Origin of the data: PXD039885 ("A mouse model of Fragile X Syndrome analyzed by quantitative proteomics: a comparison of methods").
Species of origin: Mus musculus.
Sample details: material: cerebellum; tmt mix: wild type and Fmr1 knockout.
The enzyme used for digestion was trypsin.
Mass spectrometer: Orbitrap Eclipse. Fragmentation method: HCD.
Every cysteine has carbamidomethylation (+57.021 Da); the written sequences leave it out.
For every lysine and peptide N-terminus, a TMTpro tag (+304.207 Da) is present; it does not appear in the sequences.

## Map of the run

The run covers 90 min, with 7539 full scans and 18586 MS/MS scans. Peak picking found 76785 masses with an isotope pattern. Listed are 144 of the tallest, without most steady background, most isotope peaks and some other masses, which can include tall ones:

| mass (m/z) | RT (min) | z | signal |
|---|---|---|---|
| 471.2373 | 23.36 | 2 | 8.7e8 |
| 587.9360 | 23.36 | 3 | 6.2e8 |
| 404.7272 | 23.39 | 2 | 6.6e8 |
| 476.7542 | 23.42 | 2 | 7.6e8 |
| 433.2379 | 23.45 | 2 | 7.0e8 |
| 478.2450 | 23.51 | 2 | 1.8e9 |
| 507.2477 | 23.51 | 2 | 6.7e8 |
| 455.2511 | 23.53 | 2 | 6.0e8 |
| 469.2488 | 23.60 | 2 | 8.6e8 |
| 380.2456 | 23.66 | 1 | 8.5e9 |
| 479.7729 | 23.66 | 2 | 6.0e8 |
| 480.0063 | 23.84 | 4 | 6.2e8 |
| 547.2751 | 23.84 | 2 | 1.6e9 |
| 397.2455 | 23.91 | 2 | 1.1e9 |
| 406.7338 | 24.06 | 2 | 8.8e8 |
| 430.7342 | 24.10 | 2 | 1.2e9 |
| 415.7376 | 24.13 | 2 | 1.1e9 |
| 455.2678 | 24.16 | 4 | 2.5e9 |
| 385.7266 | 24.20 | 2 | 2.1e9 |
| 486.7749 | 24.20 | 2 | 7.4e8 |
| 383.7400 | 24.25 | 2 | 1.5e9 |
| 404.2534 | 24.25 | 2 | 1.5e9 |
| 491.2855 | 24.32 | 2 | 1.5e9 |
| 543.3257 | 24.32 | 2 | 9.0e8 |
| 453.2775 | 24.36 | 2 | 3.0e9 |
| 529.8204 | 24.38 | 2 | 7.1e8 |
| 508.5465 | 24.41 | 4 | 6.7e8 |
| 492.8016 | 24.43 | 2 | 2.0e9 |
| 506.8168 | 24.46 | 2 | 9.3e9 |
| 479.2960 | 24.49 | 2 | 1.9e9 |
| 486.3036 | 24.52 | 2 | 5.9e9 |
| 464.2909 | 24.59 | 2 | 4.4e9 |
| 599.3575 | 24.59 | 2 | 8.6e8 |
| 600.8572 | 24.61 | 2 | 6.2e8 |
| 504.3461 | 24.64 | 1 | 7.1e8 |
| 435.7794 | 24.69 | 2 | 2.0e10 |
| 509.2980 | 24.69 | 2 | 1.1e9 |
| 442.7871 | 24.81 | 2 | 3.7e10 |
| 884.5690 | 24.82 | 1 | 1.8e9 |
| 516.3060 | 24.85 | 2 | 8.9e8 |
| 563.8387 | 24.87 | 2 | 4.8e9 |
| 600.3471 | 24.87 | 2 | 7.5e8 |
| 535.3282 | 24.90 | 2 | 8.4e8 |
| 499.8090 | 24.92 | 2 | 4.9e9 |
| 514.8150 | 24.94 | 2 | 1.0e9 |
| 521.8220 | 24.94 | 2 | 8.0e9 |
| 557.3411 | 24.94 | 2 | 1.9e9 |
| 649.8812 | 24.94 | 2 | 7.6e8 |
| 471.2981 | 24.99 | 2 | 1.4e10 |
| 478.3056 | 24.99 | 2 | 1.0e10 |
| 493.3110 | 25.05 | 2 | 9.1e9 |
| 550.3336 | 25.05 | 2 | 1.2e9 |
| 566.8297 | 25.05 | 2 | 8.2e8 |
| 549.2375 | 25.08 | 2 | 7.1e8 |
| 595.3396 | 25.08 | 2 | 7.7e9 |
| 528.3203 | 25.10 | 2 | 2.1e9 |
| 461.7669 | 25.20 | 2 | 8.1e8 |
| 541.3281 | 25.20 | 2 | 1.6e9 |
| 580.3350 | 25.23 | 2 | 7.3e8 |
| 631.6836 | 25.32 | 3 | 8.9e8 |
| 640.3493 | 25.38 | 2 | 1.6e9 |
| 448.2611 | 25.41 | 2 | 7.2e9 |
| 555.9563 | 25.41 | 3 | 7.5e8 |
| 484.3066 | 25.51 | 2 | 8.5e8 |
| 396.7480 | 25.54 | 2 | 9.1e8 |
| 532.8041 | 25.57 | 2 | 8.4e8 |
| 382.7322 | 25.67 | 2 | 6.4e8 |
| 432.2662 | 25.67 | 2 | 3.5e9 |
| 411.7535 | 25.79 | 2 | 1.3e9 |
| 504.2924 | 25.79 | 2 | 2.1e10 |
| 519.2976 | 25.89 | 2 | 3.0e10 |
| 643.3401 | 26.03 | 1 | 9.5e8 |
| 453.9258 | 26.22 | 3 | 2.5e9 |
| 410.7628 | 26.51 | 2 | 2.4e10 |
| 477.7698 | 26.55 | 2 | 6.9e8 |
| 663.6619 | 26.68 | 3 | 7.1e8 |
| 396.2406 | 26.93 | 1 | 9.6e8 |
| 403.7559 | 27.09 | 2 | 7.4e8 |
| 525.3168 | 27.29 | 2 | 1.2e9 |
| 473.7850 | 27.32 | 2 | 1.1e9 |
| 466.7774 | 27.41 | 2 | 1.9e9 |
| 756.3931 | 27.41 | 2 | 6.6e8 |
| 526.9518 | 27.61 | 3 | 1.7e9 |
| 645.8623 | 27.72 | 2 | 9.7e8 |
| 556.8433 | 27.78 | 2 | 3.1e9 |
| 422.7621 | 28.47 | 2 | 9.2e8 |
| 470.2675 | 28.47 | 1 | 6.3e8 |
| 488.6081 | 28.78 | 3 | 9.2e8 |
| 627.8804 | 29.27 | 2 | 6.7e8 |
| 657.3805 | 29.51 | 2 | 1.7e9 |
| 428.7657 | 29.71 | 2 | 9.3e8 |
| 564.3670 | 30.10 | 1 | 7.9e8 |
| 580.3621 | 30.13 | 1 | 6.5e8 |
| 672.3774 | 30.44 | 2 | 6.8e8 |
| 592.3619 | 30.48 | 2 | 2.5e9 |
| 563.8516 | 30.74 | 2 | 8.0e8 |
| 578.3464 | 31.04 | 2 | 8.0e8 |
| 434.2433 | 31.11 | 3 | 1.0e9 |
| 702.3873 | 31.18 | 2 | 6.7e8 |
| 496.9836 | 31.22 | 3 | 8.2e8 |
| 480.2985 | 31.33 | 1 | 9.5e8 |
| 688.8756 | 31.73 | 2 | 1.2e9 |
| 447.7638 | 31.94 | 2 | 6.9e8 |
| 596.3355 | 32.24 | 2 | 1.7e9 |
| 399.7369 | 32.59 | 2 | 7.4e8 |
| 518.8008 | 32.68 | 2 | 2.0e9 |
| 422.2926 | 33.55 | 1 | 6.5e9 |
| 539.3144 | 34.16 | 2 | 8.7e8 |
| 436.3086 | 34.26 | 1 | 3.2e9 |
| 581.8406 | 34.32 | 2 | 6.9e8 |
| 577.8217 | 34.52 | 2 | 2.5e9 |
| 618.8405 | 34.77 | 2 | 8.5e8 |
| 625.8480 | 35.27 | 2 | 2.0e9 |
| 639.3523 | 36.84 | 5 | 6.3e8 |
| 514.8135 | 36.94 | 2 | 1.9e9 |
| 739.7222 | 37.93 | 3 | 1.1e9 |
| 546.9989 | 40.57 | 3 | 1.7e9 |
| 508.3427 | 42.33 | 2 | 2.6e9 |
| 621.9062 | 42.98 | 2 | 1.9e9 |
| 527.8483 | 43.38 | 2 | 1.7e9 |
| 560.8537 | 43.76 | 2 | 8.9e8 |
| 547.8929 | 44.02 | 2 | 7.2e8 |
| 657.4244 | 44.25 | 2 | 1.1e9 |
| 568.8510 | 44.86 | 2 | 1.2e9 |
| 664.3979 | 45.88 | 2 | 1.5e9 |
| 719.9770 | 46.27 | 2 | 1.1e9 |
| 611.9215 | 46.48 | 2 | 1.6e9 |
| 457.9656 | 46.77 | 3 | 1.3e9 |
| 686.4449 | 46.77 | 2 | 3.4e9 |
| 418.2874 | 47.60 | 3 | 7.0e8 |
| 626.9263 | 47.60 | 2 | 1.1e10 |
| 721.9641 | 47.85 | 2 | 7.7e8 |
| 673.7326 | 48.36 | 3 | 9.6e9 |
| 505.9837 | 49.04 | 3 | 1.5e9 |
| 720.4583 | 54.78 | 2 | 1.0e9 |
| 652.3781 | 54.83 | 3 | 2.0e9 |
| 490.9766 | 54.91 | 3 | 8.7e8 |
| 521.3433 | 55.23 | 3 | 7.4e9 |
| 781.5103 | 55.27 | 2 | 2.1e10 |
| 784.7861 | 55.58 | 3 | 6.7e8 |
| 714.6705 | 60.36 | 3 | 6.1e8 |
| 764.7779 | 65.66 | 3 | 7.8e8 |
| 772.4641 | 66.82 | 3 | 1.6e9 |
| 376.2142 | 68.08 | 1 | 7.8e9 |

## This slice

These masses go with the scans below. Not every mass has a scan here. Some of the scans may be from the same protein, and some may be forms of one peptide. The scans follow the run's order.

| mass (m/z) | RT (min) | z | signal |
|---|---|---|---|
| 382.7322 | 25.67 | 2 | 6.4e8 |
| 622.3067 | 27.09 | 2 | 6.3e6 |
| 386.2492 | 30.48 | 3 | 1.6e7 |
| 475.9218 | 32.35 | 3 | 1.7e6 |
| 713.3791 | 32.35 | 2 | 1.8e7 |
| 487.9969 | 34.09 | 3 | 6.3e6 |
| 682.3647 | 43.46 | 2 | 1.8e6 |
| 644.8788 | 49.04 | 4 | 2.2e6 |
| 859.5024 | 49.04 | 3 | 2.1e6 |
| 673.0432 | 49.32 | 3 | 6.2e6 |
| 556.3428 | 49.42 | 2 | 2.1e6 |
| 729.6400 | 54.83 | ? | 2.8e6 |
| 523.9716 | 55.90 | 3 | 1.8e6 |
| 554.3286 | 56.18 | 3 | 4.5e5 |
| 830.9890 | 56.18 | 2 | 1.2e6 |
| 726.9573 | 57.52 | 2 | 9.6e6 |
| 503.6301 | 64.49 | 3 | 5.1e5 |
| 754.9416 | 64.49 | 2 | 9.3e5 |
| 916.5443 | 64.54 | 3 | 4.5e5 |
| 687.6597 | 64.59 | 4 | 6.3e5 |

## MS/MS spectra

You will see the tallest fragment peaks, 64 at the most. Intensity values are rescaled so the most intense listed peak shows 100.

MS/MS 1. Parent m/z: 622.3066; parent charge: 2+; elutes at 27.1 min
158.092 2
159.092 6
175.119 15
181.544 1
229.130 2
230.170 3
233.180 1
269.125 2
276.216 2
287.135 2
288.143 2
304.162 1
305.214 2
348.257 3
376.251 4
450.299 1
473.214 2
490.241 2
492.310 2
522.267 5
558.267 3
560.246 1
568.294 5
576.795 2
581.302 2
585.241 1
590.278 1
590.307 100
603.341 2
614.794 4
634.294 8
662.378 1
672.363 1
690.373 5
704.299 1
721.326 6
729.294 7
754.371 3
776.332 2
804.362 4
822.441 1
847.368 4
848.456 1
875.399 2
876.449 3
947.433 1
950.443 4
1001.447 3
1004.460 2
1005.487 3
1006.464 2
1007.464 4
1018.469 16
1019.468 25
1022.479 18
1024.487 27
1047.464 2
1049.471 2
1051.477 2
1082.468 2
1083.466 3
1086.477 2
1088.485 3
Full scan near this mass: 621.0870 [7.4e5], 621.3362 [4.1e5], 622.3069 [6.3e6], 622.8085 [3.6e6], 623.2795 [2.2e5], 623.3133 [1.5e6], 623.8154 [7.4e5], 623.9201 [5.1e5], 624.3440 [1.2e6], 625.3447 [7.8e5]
Proposed peptide: AM[Oxidation]SGSWER (very strong)
Peak labels:
y1-NH3: 158.092
imm W: 159.092
y1: 175.119
y2-NH3: 287.135
y2: 304.162
tag ion: 305.214
a1: 348.257
b1: 376.251
y3-NH3: 473.214
y3: 490.241
y4-NH3: 560.246
precursor-CH4SO 2+: 590.307
b4-CH4SO: 603.341
y5: 634.294
b5-CH4SO: 690.373
y6-NH3: 704.299
y6: 721.326
b5: 754.371
y7-CH4SO: 804.362
b6-CH4SO: 876.449
b7-H2O: 1051.477

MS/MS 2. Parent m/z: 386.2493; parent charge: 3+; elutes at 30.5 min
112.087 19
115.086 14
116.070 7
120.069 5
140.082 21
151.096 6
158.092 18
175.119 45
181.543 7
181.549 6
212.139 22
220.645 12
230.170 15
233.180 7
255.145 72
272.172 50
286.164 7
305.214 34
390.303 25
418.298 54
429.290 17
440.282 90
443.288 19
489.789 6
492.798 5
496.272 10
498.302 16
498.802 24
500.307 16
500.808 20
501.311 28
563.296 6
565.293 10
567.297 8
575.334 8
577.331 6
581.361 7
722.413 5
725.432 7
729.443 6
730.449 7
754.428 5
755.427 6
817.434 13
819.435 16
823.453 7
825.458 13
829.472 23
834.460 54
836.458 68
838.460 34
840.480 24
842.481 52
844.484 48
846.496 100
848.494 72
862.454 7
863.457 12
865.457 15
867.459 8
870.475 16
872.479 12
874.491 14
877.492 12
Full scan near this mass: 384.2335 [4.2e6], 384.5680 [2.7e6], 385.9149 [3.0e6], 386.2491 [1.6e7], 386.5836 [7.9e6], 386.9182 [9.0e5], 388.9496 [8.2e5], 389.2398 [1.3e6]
Proposed peptide: no confident match

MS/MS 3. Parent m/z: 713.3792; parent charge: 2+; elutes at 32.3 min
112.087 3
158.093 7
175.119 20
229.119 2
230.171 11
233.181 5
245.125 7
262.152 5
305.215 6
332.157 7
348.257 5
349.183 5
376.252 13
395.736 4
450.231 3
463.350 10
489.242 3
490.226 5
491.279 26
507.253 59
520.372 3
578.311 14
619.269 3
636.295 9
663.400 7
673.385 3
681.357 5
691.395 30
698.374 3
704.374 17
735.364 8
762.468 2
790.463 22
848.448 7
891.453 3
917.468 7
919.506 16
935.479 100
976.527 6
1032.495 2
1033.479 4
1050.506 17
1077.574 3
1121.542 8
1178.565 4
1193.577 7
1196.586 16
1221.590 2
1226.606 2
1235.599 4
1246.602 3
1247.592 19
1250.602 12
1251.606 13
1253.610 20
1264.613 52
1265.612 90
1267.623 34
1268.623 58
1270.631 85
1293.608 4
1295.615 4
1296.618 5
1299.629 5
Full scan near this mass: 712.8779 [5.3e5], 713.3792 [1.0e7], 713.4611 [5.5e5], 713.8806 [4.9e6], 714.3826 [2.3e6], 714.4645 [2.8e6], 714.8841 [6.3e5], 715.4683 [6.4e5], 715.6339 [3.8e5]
Proposed peptide: ADSLVEGTSSR (very strong)
Peak labels:
imm R-NH3: 112.087
y1-NH3: 158.093
y1: 175.119
internal-VE: 229.119
y2-NH3: 245.125
y2: 262.152
tag ion: 305.215
y3-NH3: 332.157
a1: 348.257
y3: 349.183
b1: 376.252
y4: 450.231
y5-H2O: 489.242
y5-NH3: 490.226
b2: 491.279
y5: 507.253
b3: 578.311
y6-NH3: 619.269
y6: 636.295
a4: 663.400
b4-H2O: 673.385
b4: 691.395
precursor-H2O 2+: 704.374
y7: 735.364
a5: 762.468
b5: 790.463
y8: 848.448
y9-H2O: 917.468
b6: 919.506
y9: 935.479
b7: 976.527
y10-H2O: 1032.495
y10-NH3: 1033.479
y10: 1050.506
b8: 1077.574

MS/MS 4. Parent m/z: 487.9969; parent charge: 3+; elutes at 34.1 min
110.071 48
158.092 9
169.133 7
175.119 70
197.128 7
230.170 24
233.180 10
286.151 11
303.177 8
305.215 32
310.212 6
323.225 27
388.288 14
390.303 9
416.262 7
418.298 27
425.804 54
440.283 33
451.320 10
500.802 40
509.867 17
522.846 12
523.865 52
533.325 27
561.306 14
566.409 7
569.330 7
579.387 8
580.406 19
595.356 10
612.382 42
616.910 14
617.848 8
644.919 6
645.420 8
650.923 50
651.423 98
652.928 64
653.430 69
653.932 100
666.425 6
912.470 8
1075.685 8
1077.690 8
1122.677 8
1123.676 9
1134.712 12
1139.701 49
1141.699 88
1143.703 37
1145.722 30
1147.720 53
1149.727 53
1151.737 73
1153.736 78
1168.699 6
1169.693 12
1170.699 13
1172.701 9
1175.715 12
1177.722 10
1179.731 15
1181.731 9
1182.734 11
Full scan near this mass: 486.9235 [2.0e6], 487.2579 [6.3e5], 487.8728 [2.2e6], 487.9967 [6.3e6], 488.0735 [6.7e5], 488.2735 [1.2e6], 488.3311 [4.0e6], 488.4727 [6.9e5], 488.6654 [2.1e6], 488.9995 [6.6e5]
Proposed peptide: LKPVLQR (very strong)
Peak labels:
y1-NH3: 158.092
y1: 175.119
y2-NH3: 286.151
y2: 303.177
tag ion: 305.215
a1: 390.303
y3: 416.262
b1: 418.298
b2 2+: 425.804
y6 2+: 522.846
b4 2+: 523.865
b5 2+: 580.406
y5-NH3: 595.356
y5: 612.382

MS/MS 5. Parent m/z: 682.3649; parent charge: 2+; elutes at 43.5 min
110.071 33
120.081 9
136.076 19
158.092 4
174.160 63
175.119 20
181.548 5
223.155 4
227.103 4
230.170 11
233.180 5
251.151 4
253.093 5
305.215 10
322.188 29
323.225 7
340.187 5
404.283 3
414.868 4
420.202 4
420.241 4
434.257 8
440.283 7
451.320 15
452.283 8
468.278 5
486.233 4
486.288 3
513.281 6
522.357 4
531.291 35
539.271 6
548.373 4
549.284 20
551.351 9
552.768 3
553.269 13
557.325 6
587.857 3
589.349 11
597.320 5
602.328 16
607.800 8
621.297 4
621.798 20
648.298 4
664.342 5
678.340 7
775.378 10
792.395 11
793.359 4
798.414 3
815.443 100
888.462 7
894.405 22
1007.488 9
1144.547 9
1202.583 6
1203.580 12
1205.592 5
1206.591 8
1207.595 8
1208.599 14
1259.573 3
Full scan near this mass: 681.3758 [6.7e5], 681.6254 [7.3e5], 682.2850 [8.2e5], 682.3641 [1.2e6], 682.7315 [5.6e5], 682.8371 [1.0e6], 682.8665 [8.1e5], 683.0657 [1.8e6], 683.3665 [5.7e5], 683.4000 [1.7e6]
Proposed peptide: EDPELMLGR (very strong)
Peak labels:
y1-NH3: 158.092
y1: 175.119
tag ion: 305.215
internal-PEL: 340.187
b1: 434.257
b2: 549.284
y5: 589.349
b4: 775.378
y7-NH3: 798.414
y7: 815.443
b5: 888.462

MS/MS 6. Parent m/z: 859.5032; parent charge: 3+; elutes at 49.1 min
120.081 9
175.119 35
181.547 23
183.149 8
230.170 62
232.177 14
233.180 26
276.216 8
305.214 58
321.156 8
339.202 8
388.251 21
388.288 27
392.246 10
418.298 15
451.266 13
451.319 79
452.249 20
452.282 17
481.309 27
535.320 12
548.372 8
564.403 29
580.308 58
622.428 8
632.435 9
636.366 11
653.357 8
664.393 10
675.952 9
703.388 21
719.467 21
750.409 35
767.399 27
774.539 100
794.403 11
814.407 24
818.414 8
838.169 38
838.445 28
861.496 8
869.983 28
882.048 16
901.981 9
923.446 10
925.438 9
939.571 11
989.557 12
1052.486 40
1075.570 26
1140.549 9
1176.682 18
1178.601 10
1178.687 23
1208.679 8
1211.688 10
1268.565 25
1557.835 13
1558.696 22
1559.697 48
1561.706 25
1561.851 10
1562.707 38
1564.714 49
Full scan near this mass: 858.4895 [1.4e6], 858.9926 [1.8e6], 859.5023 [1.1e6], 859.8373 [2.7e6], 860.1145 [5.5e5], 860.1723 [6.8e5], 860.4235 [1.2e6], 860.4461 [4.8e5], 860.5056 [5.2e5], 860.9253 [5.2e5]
Proposed peptide: M[Oxidation]FTNPLDSSGKPLLK (very strong)
Peak labels:
imm F: 120.081
tag ion: 305.214
y1: 451.319
b1: 452.249
b2-CH4SO: 535.320
y2: 564.403
y6 2+: 632.435
b3-CH4SO: 636.366
internal-SSGK: 664.393
y7 2+: 675.952
y8 2+: 719.467
b4-CH4SO: 750.409
y4: 774.539
b4: 814.407
precursor-CH4SO 3+: 838.169
y11 2+: 882.048
b11 2+: 901.981
b7-CH4SO: 1075.570

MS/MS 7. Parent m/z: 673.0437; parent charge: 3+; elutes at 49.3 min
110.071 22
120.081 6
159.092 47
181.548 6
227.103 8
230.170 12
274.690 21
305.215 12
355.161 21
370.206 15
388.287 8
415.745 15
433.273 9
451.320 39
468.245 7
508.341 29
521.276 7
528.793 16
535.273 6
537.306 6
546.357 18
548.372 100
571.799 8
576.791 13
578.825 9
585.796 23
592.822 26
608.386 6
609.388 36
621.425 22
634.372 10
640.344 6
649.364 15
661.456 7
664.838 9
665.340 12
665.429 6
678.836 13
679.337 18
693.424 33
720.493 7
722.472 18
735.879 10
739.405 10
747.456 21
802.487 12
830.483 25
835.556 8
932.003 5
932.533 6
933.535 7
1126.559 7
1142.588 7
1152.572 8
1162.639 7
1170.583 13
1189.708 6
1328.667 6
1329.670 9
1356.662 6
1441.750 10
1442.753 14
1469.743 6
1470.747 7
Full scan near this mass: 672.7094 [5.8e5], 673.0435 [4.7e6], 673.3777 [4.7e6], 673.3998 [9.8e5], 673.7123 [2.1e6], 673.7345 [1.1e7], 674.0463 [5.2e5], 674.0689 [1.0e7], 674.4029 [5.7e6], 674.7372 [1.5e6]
Proposed peptide: RYDGSWTWLPK (very strong)
Peak labels:
imm W: 159.092
y2 2+: 274.690
tag ion: 305.215
b3 2+: 370.206
y1: 451.320
b6 2+: 535.273
y2: 548.372
b7-H2O 2+: 576.791
b7 2+: 585.796
y3: 661.456
b8 2+: 678.836
b8 2+ isotope: 679.337
b3: 739.405
a7: 1142.588
b7-H2O: 1152.572
b7: 1170.583
a8: 1328.667
a8 isotope: 1329.670
b8: 1356.662
a9: 1441.750
a9 isotope: 1442.753
b9: 1469.743
b9 isotope: 1470.747
Probable second peptide in the scan: QLFHPEQLITGK (3+), giving y2 508.341, b2 546.357, y3 609.388, b3 693.424, y4 722.472, b4 830.483, y5 835.556, y8 1189.708

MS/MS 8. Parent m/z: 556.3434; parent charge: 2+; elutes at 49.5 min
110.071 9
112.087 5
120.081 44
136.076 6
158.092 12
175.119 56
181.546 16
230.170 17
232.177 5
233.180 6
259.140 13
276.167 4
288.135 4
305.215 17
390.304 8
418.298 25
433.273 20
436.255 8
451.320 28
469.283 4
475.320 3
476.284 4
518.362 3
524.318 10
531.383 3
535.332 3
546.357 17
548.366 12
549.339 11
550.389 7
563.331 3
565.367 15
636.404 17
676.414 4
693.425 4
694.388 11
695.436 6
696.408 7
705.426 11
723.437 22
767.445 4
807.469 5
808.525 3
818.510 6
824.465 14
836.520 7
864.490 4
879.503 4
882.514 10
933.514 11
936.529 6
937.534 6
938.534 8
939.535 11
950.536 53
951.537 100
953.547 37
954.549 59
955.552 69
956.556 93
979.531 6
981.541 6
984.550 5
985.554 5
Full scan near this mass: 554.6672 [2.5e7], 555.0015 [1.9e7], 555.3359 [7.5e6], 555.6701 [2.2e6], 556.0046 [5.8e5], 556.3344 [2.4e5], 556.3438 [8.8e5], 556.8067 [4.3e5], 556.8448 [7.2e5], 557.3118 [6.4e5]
Proposed peptide: LFASLTR (very strong)
Peak labels:
imm R-NH3: 112.087
imm F: 120.081
y1-NH3: 158.092
y1: 175.119
y2-NH3: 259.140
y2: 276.167
tag ion: 305.215
a1: 390.304
b1: 418.298
y4: 476.284
b2: 565.367
b3: 636.404
y6: 694.388
a4: 695.436
b4-H2O: 705.426
b4: 723.437
a5: 808.525
b5-H2O: 818.510
b5: 836.520

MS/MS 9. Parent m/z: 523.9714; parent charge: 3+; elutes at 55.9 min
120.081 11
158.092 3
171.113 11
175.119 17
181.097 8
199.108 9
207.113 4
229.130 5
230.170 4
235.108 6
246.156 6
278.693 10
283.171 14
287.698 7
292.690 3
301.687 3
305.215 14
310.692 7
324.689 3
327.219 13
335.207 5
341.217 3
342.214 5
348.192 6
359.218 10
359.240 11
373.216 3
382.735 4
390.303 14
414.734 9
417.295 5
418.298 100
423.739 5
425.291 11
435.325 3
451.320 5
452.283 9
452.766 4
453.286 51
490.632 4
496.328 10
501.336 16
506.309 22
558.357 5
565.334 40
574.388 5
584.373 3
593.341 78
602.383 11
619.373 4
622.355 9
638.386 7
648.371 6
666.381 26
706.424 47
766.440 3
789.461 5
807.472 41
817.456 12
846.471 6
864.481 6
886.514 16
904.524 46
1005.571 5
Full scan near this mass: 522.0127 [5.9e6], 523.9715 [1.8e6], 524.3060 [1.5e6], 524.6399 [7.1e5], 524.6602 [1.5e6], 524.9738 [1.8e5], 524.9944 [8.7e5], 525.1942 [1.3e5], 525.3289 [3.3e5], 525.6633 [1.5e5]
Proposed peptide: LM[Oxidation]TPTLSFLAR (very strong)
Peak labels:
imm F: 120.081
y1-NH3: 158.092
internal-TP-CO: 171.113
y1: 175.119
internal-TP-H2O: 181.097
internal-TP: 199.108
internal-SF-CO: 207.113
y2-NH3: 229.130
internal-SF: 235.108
y2: 246.156
tag ion: 305.215
y3-NH3: 342.214
internal-LSF: 348.192
y3: 359.240
a1: 390.303
b1: 418.298
y8 2+: 452.766
b2-CH4SO: 501.336
y4: 506.309
b2: 565.334
y5: 593.341
b3-CH4SO: 602.383
a3: 638.386
b3-H2O: 648.371
b3: 666.381
y6: 706.424
y7-H2O: 789.461
y7: 807.472
b5-H2O: 846.471
b5: 864.481
y8-H2O: 886.514
y8: 904.524
y9: 1005.571

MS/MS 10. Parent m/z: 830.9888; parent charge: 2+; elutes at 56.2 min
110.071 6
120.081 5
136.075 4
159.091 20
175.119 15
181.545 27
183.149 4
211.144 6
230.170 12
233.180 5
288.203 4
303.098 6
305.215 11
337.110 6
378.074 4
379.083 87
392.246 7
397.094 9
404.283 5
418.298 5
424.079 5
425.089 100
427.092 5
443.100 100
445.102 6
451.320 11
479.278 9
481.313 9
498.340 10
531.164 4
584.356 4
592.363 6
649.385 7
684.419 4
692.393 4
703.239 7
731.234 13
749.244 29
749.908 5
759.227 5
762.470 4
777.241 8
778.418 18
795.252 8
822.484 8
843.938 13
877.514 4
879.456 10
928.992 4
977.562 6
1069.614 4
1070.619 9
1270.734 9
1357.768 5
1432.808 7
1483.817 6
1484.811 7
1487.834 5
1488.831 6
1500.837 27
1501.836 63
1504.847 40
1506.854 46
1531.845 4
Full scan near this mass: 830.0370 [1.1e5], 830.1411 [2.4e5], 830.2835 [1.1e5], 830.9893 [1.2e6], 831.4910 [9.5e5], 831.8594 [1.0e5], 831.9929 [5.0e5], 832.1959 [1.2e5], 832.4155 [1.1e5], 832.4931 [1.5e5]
Proposed peptide: SSIGLNTWPIIR (strong)
Peak labels:
imm W: 159.091
y1: 175.119
y2: 288.203
tag ion: 305.215
b1: 392.246
b2: 479.278
y4-NH3: 481.313
y4: 498.340
b3: 592.363
b4: 649.385
y5: 684.419
b5: 762.470
b7: 977.562
y9: 1069.614

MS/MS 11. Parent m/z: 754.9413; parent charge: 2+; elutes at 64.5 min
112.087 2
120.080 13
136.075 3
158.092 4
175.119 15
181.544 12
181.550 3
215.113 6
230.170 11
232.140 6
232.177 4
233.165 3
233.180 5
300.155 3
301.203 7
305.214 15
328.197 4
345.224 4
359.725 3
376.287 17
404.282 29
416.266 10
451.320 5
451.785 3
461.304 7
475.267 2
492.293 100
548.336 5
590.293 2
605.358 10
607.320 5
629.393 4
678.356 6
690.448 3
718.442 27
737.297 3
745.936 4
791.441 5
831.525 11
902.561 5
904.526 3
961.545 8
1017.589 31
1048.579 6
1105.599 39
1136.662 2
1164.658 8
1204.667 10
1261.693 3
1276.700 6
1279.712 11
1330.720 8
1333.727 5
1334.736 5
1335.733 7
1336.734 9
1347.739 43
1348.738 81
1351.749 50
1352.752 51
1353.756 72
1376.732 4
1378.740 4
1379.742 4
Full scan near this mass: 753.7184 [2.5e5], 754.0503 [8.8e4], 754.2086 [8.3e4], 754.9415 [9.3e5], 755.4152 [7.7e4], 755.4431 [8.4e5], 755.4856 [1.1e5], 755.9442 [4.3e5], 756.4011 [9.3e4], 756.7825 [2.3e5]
Proposed peptide: VGSGLLADFLGR (very strong)
Peak labels:
imm R-NH3: 112.087
imm F: 120.080
y1-NH3: 158.092
y1: 175.119
y2-NH3: 215.113
y2: 232.140
internal-LAD: 300.155
tag ion: 305.214
y3-NH3: 328.197
y3: 345.224
a1: 376.287
b1: 404.282
b2: 461.304
y4-NH3: 475.267
y4: 492.293
b3: 548.336
y5-NH3: 590.293
b4: 605.358
y5: 607.320
y6: 678.356
a5: 690.448
b5: 718.442
precursor-H2O 2+: 745.936
y7: 791.441
b6: 831.525
b7: 902.561
y8: 904.526
y9: 961.545
b8: 1017.589
y10: 1048.579
y11: 1105.599
a9: 1136.662
b9: 1164.658

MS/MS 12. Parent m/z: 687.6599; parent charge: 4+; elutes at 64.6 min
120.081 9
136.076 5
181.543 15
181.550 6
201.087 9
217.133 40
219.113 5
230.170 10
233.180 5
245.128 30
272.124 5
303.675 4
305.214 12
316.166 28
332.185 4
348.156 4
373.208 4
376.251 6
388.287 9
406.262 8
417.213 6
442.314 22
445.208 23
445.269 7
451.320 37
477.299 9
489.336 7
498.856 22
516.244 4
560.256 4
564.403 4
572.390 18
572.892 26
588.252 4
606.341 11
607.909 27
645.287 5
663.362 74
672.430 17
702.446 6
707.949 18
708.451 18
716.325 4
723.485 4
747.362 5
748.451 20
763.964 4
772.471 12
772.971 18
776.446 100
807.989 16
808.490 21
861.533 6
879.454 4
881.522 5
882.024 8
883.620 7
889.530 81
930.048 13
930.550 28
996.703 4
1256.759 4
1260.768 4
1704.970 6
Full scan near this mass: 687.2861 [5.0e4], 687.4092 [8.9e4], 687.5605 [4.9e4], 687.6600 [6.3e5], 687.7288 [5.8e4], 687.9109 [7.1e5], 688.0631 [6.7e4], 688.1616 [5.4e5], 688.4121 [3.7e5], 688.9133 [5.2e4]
Proposed peptide: TAEGLLPFAEAEAFLKK (very strong)
Peak labels:
imm F: 120.081
internal-AE: 201.087
internal-PF-CO: 217.133
internal-FA: 219.113
internal-PF: 245.128
internal-AEA: 272.124
tag ion: 305.214
internal-PFA: 316.166
internal-FAE: 348.156
b1: 406.262
y2 2+: 442.314
internal-PFAE: 445.208
y1: 451.320
b2: 477.299
y3 2+: 498.856
internal-PFAEA: 516.244
y4 2+: 572.390
b3: 606.341
y5 2+: 607.909
internal-PFAEAE: 645.287
b4: 663.362
y6 2+: 672.430
y7 2+: 707.949
y7 2+ isotope: 708.451
a5: 748.451
y8-NH3 2+: 763.964
y8 2+: 772.471
y8 2+ isotope: 772.971
b5: 776.446
y9 2+: 807.989
y9 2+ isotope: 808.490
a6: 861.533
y10 2+: 881.522
y10 2+ isotope: 882.024
y2: 883.620
b6: 889.530
y11 2+: 930.048
y11 2+ isotope: 930.550
y3: 996.703

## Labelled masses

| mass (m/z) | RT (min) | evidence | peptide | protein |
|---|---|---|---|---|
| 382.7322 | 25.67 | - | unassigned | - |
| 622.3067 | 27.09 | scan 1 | AM[Oxidation]SGSWER | Retreg3 |
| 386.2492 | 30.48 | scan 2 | unassigned | - |
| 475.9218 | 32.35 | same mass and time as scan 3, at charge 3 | ADSLVEGTSSR | Cmtr1 |
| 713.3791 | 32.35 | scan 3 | ADSLVEGTSSR | Cmtr1 |
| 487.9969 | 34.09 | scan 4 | LKPVLQR | Retreg3 (or a close relative) |
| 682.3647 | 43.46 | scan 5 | EDPELMLGR | Mtor |
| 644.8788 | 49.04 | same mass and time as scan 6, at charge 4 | M[Oxidation]FTNPLDSSGKPLLK | Cmtr1 |
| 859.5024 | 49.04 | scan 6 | M[Oxidation]FTNPLDSSGKPLLK | Cmtr1 |
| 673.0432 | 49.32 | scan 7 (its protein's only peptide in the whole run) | RYDGSWTWLPK | Tmem240 (rests on one peptide) |
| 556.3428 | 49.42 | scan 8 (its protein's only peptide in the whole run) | LFASLTR | Fa2h (rests on one peptide) |
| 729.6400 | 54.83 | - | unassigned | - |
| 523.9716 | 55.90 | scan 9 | LM[Oxidation]TPTLSFLAR | Map7d1 |
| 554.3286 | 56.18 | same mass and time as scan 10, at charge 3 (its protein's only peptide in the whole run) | SSIGLNTWPIIR | Srr (rests on one peptide) |
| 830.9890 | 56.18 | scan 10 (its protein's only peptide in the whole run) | SSIGLNTWPIIR | Srr (rests on one peptide) |
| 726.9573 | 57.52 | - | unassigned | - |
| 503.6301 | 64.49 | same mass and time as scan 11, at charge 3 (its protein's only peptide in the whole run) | VGSGLLADFLGR | Ahdc1 (rests on one peptide) |
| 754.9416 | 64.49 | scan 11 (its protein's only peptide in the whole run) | VGSGLLADFLGR | Ahdc1 (rests on one peptide) |
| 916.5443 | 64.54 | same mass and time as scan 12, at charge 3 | TAEGLLPFAEAEAFLKK | Map7d1 |
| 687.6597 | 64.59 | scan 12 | TAEGLLPFAEAEAFLKK | Map7d1 |

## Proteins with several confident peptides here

- Scans 1 and 4: 2 peptides of Reticulophagy regulator 3 (Retreg3, Q9CQV4). These scans cover residues 24-31 and 219-225 of its 466 residues. 1 of the peptides could also come from a close relative.
- Scans 3 and 6: 2 peptides of Cap-specific mRNA (nucleoside-2'-O-)-methyltransferase 1 (Cmtr1, Q9DBC3). These scans cover residues 72-82 and 249-263 of its 837 residues.
- Scans 9 and 12: 2 peptides of MAP7 domain-containing protein 1 (Map7d1, A2AJI0). These scans cover residues 302-312 and 818-834 of its 846 residues.